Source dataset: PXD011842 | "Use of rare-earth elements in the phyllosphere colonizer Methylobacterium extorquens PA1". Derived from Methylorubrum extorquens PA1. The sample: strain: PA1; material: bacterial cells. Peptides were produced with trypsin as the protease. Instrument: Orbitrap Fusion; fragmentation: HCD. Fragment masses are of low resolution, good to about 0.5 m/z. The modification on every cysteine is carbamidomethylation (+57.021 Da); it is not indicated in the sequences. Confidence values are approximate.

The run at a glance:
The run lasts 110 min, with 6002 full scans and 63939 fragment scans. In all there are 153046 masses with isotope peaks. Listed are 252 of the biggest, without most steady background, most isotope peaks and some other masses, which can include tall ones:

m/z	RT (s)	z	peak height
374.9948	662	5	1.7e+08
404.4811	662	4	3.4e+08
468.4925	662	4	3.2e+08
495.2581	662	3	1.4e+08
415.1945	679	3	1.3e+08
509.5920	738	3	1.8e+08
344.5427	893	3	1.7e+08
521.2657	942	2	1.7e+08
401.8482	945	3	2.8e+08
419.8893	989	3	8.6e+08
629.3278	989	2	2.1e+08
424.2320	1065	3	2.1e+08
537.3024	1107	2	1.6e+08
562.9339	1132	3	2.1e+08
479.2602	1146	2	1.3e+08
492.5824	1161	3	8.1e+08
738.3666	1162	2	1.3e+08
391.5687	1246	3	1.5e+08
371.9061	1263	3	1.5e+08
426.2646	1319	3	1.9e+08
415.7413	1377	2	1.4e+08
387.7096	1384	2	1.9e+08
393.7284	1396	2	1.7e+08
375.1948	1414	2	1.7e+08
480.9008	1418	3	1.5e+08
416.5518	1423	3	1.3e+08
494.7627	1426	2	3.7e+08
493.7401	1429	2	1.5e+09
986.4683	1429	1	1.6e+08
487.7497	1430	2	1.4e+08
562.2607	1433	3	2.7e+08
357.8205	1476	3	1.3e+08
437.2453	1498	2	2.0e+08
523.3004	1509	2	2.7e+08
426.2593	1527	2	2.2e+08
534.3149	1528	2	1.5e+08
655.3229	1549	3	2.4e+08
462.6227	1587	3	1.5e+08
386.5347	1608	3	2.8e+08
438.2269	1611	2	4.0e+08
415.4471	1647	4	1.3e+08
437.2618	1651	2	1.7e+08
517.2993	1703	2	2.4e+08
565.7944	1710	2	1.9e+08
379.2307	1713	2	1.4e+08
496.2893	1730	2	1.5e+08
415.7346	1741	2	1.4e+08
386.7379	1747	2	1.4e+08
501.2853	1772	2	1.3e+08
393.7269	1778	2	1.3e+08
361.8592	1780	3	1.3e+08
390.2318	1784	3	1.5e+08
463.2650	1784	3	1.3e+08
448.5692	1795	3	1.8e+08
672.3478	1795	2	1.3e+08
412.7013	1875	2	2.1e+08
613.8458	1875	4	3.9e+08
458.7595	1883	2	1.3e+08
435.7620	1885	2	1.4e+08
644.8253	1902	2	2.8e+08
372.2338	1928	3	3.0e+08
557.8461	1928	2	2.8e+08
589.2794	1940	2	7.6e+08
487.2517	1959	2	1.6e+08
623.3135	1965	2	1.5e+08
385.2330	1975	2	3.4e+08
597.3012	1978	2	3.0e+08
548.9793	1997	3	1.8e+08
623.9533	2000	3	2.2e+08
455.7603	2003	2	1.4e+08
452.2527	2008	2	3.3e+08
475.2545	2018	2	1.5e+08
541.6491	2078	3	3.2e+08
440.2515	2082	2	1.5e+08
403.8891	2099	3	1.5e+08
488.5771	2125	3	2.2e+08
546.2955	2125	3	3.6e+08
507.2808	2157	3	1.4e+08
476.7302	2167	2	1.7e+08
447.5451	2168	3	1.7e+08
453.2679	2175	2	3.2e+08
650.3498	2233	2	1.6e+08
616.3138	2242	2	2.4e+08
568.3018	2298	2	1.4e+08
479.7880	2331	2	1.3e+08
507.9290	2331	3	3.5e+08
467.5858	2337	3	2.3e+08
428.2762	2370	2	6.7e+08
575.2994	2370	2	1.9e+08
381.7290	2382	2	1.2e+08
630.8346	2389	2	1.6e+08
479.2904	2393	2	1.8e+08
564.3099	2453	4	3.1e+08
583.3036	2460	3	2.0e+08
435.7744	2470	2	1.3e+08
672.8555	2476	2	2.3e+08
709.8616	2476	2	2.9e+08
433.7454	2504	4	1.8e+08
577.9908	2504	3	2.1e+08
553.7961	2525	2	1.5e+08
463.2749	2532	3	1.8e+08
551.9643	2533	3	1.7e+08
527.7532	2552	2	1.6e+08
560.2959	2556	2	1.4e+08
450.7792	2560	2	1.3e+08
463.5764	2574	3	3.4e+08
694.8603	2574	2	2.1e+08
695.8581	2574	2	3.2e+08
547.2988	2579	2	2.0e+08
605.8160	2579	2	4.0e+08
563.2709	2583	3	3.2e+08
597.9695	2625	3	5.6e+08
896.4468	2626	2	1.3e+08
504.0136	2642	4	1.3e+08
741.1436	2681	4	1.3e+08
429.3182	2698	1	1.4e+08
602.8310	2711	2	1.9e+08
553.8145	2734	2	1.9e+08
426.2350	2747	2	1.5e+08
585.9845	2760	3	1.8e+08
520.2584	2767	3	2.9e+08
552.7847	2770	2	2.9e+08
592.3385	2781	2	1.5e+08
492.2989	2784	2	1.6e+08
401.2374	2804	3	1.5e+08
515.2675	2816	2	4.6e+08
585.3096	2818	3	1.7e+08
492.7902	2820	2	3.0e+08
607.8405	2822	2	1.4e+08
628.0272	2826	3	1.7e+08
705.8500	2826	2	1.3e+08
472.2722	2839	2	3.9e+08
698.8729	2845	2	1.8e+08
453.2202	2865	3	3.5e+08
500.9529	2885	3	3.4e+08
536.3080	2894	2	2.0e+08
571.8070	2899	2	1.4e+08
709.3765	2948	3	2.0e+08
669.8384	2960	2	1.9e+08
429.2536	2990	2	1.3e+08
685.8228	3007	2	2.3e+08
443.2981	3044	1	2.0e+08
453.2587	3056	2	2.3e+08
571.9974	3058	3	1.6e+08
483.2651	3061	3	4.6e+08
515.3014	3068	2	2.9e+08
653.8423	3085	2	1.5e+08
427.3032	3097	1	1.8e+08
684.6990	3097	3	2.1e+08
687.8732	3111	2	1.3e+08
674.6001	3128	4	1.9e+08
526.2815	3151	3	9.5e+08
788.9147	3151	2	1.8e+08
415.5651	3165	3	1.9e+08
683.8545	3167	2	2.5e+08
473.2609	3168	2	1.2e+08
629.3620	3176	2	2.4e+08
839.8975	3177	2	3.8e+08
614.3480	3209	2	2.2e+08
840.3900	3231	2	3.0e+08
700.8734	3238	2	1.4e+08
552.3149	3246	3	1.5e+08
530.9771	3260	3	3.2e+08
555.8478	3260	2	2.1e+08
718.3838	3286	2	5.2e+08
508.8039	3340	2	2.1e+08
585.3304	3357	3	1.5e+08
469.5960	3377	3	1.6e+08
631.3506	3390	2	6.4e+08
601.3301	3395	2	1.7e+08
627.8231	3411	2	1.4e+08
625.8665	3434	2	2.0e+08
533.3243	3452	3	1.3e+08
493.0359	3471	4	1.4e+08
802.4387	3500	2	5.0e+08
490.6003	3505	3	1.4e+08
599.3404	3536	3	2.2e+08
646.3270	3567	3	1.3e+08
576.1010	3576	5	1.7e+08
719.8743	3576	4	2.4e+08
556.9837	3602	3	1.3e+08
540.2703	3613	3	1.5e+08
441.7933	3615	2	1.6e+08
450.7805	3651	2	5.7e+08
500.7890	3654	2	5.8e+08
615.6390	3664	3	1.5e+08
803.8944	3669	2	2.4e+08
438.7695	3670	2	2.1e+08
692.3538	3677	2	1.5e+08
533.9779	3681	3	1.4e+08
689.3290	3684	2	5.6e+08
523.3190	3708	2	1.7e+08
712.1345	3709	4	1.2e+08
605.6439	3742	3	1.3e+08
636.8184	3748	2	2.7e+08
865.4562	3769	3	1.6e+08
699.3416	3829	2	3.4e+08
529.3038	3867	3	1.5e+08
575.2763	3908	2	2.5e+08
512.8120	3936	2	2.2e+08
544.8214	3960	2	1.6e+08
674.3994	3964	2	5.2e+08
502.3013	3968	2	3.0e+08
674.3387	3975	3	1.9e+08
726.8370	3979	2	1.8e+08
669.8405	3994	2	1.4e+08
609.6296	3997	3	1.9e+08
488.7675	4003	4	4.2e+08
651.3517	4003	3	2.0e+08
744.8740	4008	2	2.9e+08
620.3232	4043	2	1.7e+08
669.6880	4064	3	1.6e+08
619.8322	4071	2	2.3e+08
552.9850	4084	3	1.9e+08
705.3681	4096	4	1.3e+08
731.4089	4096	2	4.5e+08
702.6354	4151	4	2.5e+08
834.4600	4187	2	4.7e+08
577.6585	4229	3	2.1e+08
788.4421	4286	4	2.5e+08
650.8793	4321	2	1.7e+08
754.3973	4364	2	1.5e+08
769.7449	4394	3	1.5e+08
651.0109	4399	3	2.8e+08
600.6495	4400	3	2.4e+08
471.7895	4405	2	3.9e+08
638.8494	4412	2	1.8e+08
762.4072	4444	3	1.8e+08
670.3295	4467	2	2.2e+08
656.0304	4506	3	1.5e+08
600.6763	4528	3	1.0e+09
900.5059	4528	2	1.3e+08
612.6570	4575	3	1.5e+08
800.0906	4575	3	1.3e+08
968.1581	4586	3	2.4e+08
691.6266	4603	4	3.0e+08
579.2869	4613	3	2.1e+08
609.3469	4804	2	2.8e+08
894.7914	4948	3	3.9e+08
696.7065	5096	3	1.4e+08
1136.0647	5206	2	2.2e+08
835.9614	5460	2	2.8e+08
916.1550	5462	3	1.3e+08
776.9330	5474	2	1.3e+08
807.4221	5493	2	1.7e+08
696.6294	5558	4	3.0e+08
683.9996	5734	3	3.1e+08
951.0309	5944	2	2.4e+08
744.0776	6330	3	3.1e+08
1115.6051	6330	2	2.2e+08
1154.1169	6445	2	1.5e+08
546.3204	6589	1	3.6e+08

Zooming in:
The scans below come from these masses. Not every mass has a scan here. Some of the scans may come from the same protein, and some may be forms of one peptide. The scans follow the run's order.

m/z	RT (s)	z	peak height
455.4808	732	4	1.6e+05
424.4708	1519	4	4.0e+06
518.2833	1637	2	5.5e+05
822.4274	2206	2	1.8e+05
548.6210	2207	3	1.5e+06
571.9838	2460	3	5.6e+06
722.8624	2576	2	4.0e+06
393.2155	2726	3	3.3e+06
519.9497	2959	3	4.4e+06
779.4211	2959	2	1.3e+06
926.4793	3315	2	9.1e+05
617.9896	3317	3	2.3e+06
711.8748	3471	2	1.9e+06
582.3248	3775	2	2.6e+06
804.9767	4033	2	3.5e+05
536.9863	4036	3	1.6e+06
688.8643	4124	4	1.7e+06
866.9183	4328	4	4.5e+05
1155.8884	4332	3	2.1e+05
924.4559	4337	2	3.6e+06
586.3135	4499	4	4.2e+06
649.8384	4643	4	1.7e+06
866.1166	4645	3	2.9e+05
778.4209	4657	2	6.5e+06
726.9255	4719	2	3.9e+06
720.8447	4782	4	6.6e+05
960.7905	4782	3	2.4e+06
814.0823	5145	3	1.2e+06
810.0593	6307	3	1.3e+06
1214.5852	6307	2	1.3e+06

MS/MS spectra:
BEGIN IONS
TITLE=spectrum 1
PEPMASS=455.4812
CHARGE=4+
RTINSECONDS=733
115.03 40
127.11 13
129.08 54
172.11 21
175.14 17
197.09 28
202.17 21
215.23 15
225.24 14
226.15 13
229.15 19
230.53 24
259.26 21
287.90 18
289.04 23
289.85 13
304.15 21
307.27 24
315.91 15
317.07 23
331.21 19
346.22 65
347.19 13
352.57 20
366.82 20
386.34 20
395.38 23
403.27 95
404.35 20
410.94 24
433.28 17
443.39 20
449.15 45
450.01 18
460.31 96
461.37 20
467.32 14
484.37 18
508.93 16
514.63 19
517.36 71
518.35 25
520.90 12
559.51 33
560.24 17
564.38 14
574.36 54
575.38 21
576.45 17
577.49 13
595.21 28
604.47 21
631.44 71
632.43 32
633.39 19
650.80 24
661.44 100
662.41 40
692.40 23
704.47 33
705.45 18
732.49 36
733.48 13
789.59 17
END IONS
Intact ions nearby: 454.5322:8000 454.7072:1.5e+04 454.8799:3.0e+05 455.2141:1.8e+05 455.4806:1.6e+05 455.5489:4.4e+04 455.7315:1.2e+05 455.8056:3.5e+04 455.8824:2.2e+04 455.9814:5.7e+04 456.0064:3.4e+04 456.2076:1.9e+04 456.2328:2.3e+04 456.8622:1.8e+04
Sequence: unknown

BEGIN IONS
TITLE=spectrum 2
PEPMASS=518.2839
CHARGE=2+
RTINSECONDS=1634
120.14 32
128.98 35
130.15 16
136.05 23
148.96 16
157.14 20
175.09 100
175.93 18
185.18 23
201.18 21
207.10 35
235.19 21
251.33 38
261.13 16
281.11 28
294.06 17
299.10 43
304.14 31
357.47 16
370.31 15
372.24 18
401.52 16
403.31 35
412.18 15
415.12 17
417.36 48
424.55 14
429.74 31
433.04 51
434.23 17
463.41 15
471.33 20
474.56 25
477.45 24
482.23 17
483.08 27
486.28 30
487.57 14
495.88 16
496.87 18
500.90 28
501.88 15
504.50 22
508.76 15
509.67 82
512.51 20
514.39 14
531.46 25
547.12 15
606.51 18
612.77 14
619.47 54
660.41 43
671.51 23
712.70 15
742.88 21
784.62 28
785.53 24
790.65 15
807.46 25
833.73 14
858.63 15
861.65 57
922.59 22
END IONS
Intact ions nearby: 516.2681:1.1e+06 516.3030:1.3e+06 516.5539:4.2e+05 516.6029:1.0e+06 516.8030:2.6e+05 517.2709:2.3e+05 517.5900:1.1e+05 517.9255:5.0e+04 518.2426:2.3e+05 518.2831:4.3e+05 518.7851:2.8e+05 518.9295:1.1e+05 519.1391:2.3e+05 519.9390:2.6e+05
Sequence: AYLRDIER (0.80) or something unlisted (0.20)
Fragment ions:
y1	175.09
precursor-18^2+	509.67
b7	861.65
b5	619.47
y3	417.36
a2	207.10
y2	304.14
b4-18	486.28
y7^2+	483.08
imm. Y	136.05
b4	504.50
b2	235.19
y1-18	157.14
y6^2+	401.52
y4-18	514.39

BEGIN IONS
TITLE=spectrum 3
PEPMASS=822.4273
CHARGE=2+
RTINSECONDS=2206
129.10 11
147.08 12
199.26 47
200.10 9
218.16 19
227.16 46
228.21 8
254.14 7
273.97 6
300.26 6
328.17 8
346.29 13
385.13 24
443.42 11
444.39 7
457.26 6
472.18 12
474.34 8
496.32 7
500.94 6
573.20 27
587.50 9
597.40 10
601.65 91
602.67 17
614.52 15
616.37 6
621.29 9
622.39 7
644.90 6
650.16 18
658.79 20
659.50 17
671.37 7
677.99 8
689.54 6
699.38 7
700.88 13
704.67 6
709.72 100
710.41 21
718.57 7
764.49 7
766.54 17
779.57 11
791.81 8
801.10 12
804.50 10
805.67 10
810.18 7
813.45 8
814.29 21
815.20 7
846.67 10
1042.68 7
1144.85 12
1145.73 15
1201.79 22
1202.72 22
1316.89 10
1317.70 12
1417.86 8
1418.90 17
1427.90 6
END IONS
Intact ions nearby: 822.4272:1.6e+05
Sequence: LITDGPSDEELQKAK (0.99)
Fragment ions:
y13^2+	709.72
y11^2+	601.65
a2	199.26
b2	227.16
y10^2+	573.20
y11	1201.79
precursor-17^2+	814.29
y12^2+	658.79
y2	218.16
y3	346.29
a5 or y8-18^2+	472.18
y10	1144.85
y1	147.08
y1-18	129.10
b4	443.42
b6	597.40
y12	1316.89
y5	587.50
y4	474.34
b3	328.17
precursor-18^2+	813.45
y13	1417.86
y6-17	699.38
a3	300.26
y4-17	457.26

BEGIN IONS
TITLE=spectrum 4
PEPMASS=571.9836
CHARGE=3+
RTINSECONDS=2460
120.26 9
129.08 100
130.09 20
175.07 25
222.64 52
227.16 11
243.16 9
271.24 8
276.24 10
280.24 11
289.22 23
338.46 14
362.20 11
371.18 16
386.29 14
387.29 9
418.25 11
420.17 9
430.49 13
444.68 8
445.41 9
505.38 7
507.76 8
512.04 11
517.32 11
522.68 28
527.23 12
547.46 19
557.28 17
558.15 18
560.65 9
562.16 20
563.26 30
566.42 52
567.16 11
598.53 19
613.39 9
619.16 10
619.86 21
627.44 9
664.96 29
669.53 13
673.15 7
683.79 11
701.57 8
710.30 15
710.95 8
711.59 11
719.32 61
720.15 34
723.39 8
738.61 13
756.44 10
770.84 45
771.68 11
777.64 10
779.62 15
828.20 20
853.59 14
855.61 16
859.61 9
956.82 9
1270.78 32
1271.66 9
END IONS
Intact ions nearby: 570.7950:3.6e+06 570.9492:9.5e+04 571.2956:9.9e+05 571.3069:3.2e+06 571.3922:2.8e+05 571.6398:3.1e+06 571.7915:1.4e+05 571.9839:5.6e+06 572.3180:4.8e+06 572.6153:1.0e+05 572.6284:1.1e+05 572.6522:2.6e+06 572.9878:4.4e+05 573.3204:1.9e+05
Sequence: RNDLVASVTQADIRR (0.99)
Fragment ions:
a1	129.08
precursor-18^3+	566.42
y3^2+	222.64
b14^2+	770.84
b12	1270.78
y12^2+	664.96
b5	598.53
b8	855.61
y14^2+	779.62
b3	386.29
y7^2+	430.49
b6	669.53
y4^2+	280.24
b7	756.44
b12 M+1	1271.66
y7	859.61
b2	271.24

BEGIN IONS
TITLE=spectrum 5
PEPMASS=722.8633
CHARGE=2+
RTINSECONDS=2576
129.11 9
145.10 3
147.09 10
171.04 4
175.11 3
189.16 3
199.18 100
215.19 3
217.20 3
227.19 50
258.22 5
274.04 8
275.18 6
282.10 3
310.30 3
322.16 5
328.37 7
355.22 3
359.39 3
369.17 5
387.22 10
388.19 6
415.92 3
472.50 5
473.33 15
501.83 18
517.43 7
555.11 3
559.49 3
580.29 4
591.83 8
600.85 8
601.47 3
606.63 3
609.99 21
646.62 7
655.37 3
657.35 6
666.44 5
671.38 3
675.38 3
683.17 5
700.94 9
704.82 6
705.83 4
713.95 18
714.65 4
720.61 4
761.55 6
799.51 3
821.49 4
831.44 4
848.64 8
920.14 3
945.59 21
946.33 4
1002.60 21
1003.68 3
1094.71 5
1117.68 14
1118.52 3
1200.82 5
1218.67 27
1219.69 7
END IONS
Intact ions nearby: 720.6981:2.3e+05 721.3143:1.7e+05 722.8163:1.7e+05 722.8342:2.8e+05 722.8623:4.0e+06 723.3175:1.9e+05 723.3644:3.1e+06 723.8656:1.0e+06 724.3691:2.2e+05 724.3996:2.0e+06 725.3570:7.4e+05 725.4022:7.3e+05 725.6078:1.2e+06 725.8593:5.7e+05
Against scan 3, the neutral mass is about 199.13 Da lighter. Recurring here: that scan's b2, b3 and y1. Moved by the same mass, divided by the ion's charge: scan 3's y10 to 945.59 (y8 here), y10^2+ to 473.33 (y8^2+ here), y11 to 1002.60 (y9 here), y11^2+ to 501.83 (y9^2+ here), y12 to 1117.68 (y10 here).
Sequence: LITDGPSDEELQK (0.99)
Fragment ions:
a2	199.18
b2	227.19
y11	1218.67
y9	1002.60
y11^2+	609.99
y8	945.59
y9^2+	501.83
precursor-18^2+	713.95
y8^2+	473.33
y10	1117.68
y1	147.09
y1-18	129.11
y11-18^2+	600.85
y7	848.64
b3	328.37
y11 M+1	1219.69
y4	517.43
y5	646.62
y6	761.55
y2-17	258.22
a5	472.50
y7-17	831.44
b3-18	310.30
y9 M+1	1003.68
b8	799.51
y10 M+1	1118.52
y10^2+	559.49

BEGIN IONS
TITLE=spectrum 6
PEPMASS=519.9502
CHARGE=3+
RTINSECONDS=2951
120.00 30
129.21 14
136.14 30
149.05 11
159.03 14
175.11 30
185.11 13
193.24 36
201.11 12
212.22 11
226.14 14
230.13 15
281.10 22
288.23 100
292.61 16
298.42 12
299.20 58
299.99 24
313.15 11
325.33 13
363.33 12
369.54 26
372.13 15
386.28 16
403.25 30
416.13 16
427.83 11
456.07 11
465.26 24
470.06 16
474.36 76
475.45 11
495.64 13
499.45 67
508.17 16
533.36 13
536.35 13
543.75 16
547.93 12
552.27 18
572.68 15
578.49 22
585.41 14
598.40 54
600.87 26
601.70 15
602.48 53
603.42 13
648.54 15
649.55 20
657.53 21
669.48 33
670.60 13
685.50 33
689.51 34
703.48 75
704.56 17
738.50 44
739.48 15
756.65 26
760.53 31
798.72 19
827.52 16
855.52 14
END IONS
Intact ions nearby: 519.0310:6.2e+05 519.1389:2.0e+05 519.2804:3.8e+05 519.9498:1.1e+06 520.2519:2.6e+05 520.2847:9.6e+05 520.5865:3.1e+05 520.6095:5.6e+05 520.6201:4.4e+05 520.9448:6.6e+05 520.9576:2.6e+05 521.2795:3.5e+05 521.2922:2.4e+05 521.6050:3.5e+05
Relative to scan 4, this peptide measures about 156.10 Da lighter. Shared peaks include that scan's b3, b5, b6, b7 and b8. Shifted by that mass: that scan's y7 to 703.48 (y6 here).
Sequence: RNDLVASVTQADIR (0.99)
Fragment ions:
y2	288.23
y4	474.36
y6	703.48
b4	499.45
b5	598.40
y5	602.48
b6	669.48
y1	175.11
y3	403.25
b7	756.65
y6 M+1	704.56
b3	386.28
b8	855.52
y5-17	585.41
a1	129.21
y5 M+1	603.42
b6 M+1	670.60
y4 M+1	475.45

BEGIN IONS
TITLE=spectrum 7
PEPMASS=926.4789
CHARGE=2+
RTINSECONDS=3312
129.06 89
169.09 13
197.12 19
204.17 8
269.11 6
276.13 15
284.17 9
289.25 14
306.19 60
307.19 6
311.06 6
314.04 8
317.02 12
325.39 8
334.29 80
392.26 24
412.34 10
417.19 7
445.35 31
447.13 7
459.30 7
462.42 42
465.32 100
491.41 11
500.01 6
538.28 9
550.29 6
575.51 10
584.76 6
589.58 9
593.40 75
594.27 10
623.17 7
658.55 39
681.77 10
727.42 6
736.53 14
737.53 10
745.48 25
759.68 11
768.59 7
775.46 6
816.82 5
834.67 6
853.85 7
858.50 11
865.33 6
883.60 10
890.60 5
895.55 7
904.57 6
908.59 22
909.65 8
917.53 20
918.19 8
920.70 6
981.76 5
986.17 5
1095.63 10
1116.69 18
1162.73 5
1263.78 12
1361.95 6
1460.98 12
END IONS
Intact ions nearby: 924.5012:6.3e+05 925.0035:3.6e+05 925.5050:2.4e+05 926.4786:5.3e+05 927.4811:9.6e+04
Sequence: TRAFIFPGQGSQAVGMGK (0.99)
Fragment ions:
y4	392.26
precursor-18^2+	917.53
y12	1116.69
b6	736.53
y13	1263.78
b14	1460.98
b15^2+	759.68
y5	491.41
b13^2+	681.77
b5	589.58
y2	204.17
b4-17	459.30
b13	1361.95
y9	834.67
b11	1162.73
b8	890.60

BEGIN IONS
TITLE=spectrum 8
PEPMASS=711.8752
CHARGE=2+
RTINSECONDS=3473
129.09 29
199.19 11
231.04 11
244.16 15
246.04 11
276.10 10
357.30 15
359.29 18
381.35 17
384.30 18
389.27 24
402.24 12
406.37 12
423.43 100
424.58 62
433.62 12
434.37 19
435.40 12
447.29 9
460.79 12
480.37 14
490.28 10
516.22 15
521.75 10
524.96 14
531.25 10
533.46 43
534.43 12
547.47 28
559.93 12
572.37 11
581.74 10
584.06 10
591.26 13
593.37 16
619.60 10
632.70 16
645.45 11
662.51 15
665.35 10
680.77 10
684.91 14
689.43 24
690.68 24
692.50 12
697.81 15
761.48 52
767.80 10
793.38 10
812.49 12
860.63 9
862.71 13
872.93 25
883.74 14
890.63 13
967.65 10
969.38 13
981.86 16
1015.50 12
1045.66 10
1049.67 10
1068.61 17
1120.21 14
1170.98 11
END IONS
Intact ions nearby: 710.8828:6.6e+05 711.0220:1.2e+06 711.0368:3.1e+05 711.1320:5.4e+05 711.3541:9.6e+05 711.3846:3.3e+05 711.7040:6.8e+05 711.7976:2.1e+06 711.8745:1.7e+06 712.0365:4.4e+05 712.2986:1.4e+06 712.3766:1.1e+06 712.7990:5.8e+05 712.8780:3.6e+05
Sequence: SSSGTIETLSAITR (0.99)
Fragment ions:
y7	761.48
b6	533.46
y5	547.47
y3	389.27
y7^2+	381.35
b3-18	244.16
b7	662.51
y8	890.63
b6 M+1	534.43
b5-18	402.24
y11^2+	581.74
y2	276.10

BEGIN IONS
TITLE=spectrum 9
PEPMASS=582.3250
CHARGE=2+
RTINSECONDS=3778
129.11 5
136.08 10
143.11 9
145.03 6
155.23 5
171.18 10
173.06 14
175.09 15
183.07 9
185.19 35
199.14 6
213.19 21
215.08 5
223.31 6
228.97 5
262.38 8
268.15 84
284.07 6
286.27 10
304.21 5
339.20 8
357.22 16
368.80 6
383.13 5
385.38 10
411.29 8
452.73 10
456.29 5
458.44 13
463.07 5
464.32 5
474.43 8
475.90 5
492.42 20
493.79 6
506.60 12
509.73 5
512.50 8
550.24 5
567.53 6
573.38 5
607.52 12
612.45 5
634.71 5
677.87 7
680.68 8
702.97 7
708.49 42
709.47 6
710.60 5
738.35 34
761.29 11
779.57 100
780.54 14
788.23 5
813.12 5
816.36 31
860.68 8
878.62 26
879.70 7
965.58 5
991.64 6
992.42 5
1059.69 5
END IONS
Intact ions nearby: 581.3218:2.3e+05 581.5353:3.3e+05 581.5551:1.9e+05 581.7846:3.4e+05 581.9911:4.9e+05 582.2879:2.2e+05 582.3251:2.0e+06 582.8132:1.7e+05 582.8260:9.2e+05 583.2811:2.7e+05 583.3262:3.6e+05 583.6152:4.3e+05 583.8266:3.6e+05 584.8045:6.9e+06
Sequence: ATLVATDVFAR (0.99)
Fragment ions:
y7	779.57
b3-18	268.15
y6	708.49
y8	878.62
y4	492.42
y1	175.09
b2	173.06
y7 M+1	780.54
y5	607.52
b4	385.38
b3	286.27
y4-18	474.43
y8 M+1	879.70
y6 M+1	709.47
y9	991.64
b5	456.29
b2-18	155.23

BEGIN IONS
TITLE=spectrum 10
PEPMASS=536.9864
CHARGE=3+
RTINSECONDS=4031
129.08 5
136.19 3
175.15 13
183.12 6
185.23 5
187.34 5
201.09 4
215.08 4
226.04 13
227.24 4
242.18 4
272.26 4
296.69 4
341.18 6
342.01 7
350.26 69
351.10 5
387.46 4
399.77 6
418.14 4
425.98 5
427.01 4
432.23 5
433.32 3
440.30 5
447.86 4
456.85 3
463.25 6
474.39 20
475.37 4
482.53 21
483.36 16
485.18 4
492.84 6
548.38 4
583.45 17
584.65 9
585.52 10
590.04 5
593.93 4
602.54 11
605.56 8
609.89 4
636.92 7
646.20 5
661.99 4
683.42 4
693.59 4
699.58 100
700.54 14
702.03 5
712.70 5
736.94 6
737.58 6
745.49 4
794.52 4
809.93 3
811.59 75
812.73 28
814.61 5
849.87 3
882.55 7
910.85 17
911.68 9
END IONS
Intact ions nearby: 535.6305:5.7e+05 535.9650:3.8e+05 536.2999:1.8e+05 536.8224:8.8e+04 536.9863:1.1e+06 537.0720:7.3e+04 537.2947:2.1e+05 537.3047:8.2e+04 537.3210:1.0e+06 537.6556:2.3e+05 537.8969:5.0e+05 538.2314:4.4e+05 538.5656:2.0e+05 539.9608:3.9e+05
Sequence: RIVVDLDVPQSVIR (0.99)
Fragment ions:
y6	699.58
b7	811.59
y6^2+	350.26
b7 M+1	812.73
y4	474.39
b5	583.45
b8	910.85
y6 M+1	700.54
y1	175.15
y5	602.54
y5-17	585.52
b8 M+1	911.68
y3	387.46
y4 M+1	475.37

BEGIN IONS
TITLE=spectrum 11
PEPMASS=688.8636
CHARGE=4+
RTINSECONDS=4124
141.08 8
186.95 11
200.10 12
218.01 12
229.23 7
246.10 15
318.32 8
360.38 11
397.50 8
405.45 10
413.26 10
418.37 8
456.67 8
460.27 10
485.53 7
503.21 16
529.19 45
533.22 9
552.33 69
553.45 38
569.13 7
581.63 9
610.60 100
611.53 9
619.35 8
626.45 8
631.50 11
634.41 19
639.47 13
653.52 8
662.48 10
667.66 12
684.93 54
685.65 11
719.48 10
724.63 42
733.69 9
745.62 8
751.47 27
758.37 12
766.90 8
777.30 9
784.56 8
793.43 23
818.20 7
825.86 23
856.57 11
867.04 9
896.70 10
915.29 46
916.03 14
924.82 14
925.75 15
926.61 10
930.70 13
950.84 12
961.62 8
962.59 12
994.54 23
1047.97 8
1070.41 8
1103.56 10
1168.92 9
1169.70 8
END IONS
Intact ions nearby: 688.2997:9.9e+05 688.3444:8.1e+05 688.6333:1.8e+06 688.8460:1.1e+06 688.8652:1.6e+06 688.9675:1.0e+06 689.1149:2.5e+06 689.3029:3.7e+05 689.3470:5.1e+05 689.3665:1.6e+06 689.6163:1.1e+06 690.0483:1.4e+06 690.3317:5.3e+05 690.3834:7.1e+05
Sequence: RAVLLNVSAPFHCALMAPAAEAMRR (0.99)
Fragment ions:
y16^3+	610.60
y10^2+	552.33
y16^2+	915.29
y14^3+	529.19
y13^2+	724.63
b15^2+	825.86
y17^3+	634.41
b9	924.82
y17^2+	950.84
b6	667.66
a9	896.70
y5	662.48
y10	1103.56
y6 or b13^2+	733.69
b11	1168.92
b12^2+	653.52

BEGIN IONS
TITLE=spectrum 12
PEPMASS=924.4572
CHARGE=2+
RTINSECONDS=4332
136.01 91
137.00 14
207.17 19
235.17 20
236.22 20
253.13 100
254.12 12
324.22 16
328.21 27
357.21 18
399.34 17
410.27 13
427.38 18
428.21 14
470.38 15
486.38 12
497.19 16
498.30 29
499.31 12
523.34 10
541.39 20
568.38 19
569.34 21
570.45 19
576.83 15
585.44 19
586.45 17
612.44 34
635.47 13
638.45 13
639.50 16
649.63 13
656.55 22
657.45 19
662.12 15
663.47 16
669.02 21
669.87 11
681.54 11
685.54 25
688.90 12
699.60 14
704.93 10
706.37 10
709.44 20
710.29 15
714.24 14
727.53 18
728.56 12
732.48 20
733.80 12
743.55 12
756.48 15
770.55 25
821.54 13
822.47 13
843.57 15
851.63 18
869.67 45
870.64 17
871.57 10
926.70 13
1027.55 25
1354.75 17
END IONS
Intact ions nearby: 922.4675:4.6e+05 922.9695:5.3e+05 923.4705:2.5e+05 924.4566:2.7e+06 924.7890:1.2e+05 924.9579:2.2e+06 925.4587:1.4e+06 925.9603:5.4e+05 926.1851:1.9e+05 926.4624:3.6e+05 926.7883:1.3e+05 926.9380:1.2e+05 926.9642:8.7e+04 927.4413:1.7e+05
Sequence: IAPSATASAVGTPDDVAAYA (0.99)
Fragment ions:
y2	253.13
imm. Y	136.01
b10	869.67
b7	612.44
b9	770.55
b12	1027.55
y2-18	235.17
b6	541.39
b10-18	851.63
b10 M+1	870.64
b15	1354.75
y3	324.22
b8	699.60
y8	821.54
b11	926.70
b8-18	681.54
y7-18	706.37
b6-18	523.34

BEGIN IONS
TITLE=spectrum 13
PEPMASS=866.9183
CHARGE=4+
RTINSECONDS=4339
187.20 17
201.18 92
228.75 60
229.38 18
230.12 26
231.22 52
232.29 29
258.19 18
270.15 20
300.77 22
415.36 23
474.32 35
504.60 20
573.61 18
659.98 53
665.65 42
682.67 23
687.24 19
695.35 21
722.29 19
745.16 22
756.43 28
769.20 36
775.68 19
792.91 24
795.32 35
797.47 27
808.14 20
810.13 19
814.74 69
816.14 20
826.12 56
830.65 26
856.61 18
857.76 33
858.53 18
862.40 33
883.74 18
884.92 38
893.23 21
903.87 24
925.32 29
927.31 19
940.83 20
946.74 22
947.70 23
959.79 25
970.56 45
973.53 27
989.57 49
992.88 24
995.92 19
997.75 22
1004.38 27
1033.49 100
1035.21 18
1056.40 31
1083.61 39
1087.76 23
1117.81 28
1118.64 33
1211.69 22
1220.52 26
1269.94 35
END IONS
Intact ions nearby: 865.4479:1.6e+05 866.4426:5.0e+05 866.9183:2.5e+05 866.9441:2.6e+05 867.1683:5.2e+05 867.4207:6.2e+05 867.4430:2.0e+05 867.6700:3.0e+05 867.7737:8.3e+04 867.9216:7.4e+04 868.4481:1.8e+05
Sequence: DIAGEAAEGLVCDVANDNGGGQVVLSGHREAVER (0.90)
Fragment ions:
y20^2+	1033.49
a2	201.18
y16^2+	826.12
y28^3+	970.56
y19^3+	665.65
y25^3+	884.92
y14^2+	769.20
y24^2+	1269.94
y4	474.32
precursor-18^4+	862.40
y23^2+	1220.52
y26^3+	903.87
y19^2+	997.75
y27^3+	946.74
y18^2+ or y27-18^3+	940.83
b10 or b19-18^2+	927.31
y21^3+	722.29

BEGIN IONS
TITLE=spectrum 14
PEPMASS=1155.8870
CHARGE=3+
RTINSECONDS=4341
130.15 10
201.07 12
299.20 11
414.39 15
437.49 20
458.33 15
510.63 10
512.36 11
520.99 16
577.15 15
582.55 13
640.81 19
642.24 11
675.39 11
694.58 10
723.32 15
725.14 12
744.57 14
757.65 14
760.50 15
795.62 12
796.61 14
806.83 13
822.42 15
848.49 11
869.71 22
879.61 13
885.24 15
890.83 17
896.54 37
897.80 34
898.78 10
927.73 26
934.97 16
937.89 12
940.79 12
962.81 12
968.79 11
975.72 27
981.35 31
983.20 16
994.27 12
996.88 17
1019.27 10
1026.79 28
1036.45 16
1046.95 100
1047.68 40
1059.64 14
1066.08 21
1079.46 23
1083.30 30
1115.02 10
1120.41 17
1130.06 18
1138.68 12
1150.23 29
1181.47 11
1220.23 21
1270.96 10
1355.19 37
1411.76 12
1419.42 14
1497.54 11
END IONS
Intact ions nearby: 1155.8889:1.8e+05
Sequence: no reliable match

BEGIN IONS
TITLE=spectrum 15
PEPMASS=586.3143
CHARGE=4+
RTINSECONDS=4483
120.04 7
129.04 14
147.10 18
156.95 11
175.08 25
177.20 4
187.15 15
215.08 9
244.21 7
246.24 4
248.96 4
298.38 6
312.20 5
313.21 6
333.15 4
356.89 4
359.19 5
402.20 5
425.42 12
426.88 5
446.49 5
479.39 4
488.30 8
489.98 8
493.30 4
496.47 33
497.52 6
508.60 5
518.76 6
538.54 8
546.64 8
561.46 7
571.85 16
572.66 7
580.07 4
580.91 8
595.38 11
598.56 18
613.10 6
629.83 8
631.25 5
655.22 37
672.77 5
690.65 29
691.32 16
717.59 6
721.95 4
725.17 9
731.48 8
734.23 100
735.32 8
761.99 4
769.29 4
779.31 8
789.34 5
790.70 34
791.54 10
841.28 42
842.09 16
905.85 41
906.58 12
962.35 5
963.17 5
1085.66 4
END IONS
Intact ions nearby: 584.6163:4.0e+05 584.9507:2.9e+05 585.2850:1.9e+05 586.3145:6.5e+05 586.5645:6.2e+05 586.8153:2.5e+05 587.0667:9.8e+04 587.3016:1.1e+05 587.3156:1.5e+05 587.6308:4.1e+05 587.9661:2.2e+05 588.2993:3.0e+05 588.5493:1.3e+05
Sequence: SSSGTIETLSAITRDDLVALHR (0.99)
Fragment ions:
y13^2+	734.23
y15^2+	841.28
y16^2+	905.85
y11^2+	655.22
y14^2+	790.70
y4	496.47
y12^2+	690.65
y1 or b2	175.08
a2	147.10
y6-17	691.32
y3	425.42
y5	595.38
y13-18^2+	725.17
y13^3+	489.98
y4 M+1	497.52
y5^2+	298.38
b5-18	402.20
y2	312.20

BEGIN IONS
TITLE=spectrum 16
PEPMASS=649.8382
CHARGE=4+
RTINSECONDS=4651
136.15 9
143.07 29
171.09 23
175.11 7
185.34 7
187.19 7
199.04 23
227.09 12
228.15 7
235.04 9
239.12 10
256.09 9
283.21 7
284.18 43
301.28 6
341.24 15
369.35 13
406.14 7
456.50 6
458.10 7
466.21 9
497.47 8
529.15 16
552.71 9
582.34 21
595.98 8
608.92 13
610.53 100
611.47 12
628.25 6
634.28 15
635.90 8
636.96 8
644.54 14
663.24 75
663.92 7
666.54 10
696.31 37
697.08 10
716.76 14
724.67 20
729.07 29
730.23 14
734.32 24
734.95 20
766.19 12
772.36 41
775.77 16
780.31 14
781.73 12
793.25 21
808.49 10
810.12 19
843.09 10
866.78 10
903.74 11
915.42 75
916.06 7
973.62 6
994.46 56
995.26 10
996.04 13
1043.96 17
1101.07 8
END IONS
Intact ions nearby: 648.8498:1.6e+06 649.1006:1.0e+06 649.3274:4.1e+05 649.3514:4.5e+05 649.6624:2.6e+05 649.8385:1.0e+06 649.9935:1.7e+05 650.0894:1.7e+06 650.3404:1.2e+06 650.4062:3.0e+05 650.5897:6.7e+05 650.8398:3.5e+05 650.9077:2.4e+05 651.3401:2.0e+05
Relative to scan 11, this peptide measures about 156.10 Da lighter. Recurring here: that scan's y13^2+, y14^3+, y16^2+ and y17^3+.
Sequence: AVLLNVSAPFHCALMAPAAEAMRR (0.99)
Fragment ions:
y16^3+ or b6	610.53
y16^2+	915.42
y18^3+	663.24
y18^2+ or b10-18	994.46
b3	284.18
y19^3+	696.31
a2	143.07
y20^3+	734.32
b2	171.09
a6	582.34
y14^2+	793.25
y13^2+	724.67
y19^2+	1043.96
y14^3+	529.15
y17^3+	634.28
y12^2+	644.54
y11^2+	608.92
y15^2+	866.78
a3 or b5^2+	256.09
y1	175.11

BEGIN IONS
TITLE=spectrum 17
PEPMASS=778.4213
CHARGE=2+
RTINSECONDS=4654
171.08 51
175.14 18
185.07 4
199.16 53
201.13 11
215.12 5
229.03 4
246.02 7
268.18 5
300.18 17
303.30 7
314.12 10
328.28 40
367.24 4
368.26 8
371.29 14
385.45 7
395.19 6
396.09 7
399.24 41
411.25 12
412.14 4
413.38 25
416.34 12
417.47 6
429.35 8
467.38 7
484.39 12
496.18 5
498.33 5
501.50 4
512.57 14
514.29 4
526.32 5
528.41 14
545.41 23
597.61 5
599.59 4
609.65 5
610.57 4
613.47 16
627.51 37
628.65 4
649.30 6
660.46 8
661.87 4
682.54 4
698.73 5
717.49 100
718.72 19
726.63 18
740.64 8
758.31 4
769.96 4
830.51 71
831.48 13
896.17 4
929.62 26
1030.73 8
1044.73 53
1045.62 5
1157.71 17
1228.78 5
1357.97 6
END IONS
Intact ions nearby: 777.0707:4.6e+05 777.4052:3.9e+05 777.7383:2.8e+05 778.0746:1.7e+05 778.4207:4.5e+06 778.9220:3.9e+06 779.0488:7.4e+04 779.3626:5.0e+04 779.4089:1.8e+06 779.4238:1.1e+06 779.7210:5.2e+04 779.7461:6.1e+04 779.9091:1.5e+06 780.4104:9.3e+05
Sequence: VVEALDVIGDEIQR (0.99)
Fragment ions:
y6	717.49
y7	830.51
b2	199.16
y9	1044.73
a2	171.08
b4	399.24
b3	328.28
b6	627.51
y8	929.62
y4	545.41
b7	726.63
y1	175.14
a3	300.18
y10	1157.71
y4-17	528.41
b5	512.57
a4	371.29
y7 M+1	831.48
y3	416.34
a5	484.39
y5	660.46
y2	303.30
y12	1357.97
y11	1228.78
y9 M+1	1045.62
b6 M+1	628.65
a6	599.59

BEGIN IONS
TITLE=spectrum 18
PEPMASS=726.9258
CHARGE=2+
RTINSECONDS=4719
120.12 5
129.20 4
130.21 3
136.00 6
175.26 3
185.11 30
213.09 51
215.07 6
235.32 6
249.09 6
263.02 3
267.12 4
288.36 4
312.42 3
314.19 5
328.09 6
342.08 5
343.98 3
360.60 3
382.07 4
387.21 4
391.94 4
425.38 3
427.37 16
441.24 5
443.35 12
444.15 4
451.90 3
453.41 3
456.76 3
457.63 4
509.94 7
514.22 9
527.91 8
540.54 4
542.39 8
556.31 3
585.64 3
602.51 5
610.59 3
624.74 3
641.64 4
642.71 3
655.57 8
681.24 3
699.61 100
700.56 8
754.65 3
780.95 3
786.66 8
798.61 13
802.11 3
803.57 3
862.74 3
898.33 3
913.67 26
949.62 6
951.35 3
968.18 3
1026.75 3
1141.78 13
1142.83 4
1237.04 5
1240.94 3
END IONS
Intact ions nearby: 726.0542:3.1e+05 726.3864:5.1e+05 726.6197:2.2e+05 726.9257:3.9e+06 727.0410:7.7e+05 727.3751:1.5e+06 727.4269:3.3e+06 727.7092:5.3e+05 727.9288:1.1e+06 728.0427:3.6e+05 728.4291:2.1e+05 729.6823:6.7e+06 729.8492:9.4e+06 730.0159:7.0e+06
Relative to scan 10, this peptide measures about 156.10 Da lighter. Shared peaks include that scan's y1, y5 and y6. Shifted by that mass: scan 10's b5 to 427.37 (b4 here), b7 to 655.57 (b6 here), b8 to 754.65 (b7 here).
Sequence: IVVDLDVPQSVIR (0.99)
Fragment ions:
y6	699.61
a2	185.11
y8	913.67
b4	427.37
y10	1141.78
y7	798.61
y9^2+	514.22
b6	655.57
y6 M+1	700.56
y5	602.51
b5	540.54
y10 M+1	1142.83
y2	288.36
y9	1026.75
y11	1240.94
b7	754.65
y1	175.26
b3	312.42

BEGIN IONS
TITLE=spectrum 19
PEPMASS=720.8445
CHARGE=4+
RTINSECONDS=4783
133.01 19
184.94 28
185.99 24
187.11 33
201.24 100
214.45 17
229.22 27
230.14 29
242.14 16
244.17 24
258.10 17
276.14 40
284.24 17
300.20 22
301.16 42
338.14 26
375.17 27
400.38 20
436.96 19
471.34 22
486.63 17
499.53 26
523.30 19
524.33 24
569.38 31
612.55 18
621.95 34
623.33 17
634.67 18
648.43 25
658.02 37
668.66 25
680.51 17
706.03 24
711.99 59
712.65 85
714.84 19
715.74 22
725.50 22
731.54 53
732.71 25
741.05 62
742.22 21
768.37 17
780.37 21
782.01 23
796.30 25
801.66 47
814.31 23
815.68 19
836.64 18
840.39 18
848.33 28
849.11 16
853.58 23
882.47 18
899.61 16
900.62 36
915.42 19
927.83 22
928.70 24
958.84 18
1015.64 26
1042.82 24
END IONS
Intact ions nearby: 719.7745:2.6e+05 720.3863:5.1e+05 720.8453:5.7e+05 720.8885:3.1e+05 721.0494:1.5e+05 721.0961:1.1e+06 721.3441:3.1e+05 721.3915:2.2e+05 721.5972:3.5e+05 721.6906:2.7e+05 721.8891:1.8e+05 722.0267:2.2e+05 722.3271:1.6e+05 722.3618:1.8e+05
Sequence: DIAGEAAEGLVCDVANDNGGGQVVLSGHR (0.90)
Fragment ions:
a2	201.24
y15^2+	741.05
y5	569.38
y17^2+	848.33
b2	229.22
y13^2+	648.43
y6	668.66
b9	814.31
b3	300.20

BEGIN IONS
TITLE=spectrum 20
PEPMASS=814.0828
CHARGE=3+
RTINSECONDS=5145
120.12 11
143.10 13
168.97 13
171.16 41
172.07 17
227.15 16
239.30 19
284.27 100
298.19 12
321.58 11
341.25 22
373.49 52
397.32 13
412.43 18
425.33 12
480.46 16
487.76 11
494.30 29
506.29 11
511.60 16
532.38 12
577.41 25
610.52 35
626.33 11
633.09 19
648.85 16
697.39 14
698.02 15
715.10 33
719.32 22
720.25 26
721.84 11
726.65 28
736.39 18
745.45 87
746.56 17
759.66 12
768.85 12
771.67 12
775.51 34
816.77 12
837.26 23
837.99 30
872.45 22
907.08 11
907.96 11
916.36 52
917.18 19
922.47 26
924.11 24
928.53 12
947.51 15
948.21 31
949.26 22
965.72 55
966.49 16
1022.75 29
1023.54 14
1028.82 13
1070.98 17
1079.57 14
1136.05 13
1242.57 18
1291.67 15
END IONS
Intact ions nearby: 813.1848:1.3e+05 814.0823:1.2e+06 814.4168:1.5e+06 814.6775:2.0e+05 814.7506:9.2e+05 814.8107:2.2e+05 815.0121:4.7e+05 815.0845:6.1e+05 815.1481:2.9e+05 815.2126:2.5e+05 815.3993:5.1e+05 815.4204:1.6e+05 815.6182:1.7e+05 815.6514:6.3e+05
Compared with scan 16, the neutral mass is about 156.10 Da lighter. Recurring here: that scan's b2 and b3. Moved by the same mass, divided by the ion's charge: scan 16's y14^2+ to 715.10 (y13^2+ here), y16^2+ to 837.26 (y15^2+ here), y19^2+ to 965.72 (y18^2+ here).
Sequence: AVLLNVSAPFHCALMAPAAEAMR (0.99)
Fragment ions:
b3	284.27
y7	745.45
y18^2+	965.72
y17^2+	916.36
y7^2+	373.49
b2	171.16
b6	610.52
y13^2+	715.10
y19^2+	1022.75
y5	577.41
y15^2+	837.26
y16^2+	872.45
y7 M+1	746.56
y12	1291.67
y9	947.51
b7	697.39
b4	397.32
y4	506.29
imm. F	120.12

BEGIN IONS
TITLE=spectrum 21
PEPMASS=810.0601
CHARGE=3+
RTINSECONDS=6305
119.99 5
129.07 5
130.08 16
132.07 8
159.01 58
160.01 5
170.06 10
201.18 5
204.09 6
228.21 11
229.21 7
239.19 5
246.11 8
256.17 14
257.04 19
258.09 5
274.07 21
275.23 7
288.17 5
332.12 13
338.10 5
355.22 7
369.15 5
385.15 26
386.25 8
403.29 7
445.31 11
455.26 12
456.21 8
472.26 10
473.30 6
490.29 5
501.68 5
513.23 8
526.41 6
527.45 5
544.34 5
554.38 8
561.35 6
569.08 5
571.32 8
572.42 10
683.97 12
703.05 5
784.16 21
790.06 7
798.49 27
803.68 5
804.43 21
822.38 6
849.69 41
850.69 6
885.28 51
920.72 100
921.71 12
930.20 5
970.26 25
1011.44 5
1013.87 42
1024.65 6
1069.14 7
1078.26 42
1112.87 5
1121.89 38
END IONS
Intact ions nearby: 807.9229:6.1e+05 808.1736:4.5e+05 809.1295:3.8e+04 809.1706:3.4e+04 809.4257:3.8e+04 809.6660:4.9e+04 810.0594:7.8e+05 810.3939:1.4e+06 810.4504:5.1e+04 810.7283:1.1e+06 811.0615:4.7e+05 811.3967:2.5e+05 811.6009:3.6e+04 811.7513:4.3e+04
Sequence: WSESVAAMAEAGVDRFFELGAGK (0.99)
Fragment ions:
y18^2+	920.72
imm. W	159.01
y17^2+	885.28
y21^2+	1078.26
y20^2+	1013.87
y16^2+	849.69
y22^2+	1121.89
b3-18	385.15
y19^2+	970.26
b2	274.07
precursor-18^3+	804.43
y15^2+	784.16
y3-18 or b2-17	257.04
y1-17	130.08
b2-18	256.17
y4	332.12
y13^2+	683.97
y5	445.31
b4-18	472.26
b3-18 M+1	386.25
a2	246.11
b3	403.29
y2	204.09
y9	1024.65
b4	490.29
imm. F	119.99

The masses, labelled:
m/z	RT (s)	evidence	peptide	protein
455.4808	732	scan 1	unknown	-
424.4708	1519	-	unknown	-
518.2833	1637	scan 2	AYLRDIER (uncertain)	-
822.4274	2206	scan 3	LITDGPSDEELQKAK	Insulinase family protein (A0A1S1P8R0)
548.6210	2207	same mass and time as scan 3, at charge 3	LITDGPSDEELQKAK	Insulinase family protein (A0A1S1P8R0)
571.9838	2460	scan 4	RNDLVASVTQADIRR	Insulinase family protein (A0A1S1P8R0)
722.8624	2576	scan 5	LITDGPSDEELQK	Insulinase family protein (A0A1S1P8R0)
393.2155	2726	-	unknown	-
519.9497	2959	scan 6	RNDLVASVTQADIR	Insulinase family protein (A0A1S1P8R0)
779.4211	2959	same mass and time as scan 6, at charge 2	RNDLVASVTQADIR	Insulinase family protein (A0A1S1P8R0)
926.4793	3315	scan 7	TRAFIFPGQGSQAVGMGK	fabD
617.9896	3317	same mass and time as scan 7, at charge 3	TRAFIFPGQGSQAVGMGK	fabD
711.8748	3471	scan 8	SSSGTIETLSAITR	Insulinase family protein (A0A1S1P8R0)
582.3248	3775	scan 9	ATLVATDVFAR	Patatin-like phospholipase (A0A2N9AJL7)
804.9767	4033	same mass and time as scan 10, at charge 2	RIVVDLDVPQSVIR	Insulinase family protein (A0A1S1P8R0)
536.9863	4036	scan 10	RIVVDLDVPQSVIR	Insulinase family protein (A0A1S1P8R0)
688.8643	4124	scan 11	RAVLLNVSAPFHCALMAPAAEAMRR	fabD
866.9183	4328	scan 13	DIAGEAAEGLVCDVANDNGGGQVVLSGHREAVER	fabD
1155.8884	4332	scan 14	unknown	-
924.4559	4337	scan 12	IAPSATASAVGTPDDVAAYA	fabD
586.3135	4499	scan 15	SSSGTIETLSAITRDDLVALHR	Insulinase family protein (A0A1S1P8R0)
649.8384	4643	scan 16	AVLLNVSAPFHCALMAPAAEAMRR	fabD
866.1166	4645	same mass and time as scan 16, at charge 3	AVLLNVSAPFHCALMAPAAEAMRR	fabD
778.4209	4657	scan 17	VVEALDVIGDEIQR	Insulinase family protein (A0A1S1P8R0)
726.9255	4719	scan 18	IVVDLDVPQSVIR	Insulinase family protein (A0A1S1P8R0)
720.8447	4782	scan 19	DIAGEAAEGLVCDVANDNGGGQVVLSGHR	fabD
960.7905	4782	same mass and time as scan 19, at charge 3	DIAGEAAEGLVCDVANDNGGGQVVLSGHR	fabD
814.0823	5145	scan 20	AVLLNVSAPFHCALMAPAAEAMR	fabD
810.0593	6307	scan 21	WSESVAAMAEAGVDRFFELGAGK	fabD
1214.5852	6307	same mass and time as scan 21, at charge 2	WSESVAAMAEAGVDRFFELGAGK	fabD

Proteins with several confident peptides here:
- Scans 3, 4, 5, 6, 8, 10, 15, 17 and 18: 9 peptides of Insulinase family protein (BK022_13045, A0A1S1P8R0, Methylorubrum extorquens). These scans cover residues 170-191, 243-256, 326-354 and 391-405 of its 427 residues.
- Scans 7, 11, 12, 13, 16, 19, 20 and 21: 8 peptides of Malonyl CoA-acyl carrier protein transacylase (fabD, A0AAX3WK24, Methylorubrum extorquens). These scans cover residues 2-19, 148-181, 193-217, 260-282 and 291-310 of its 310 residues.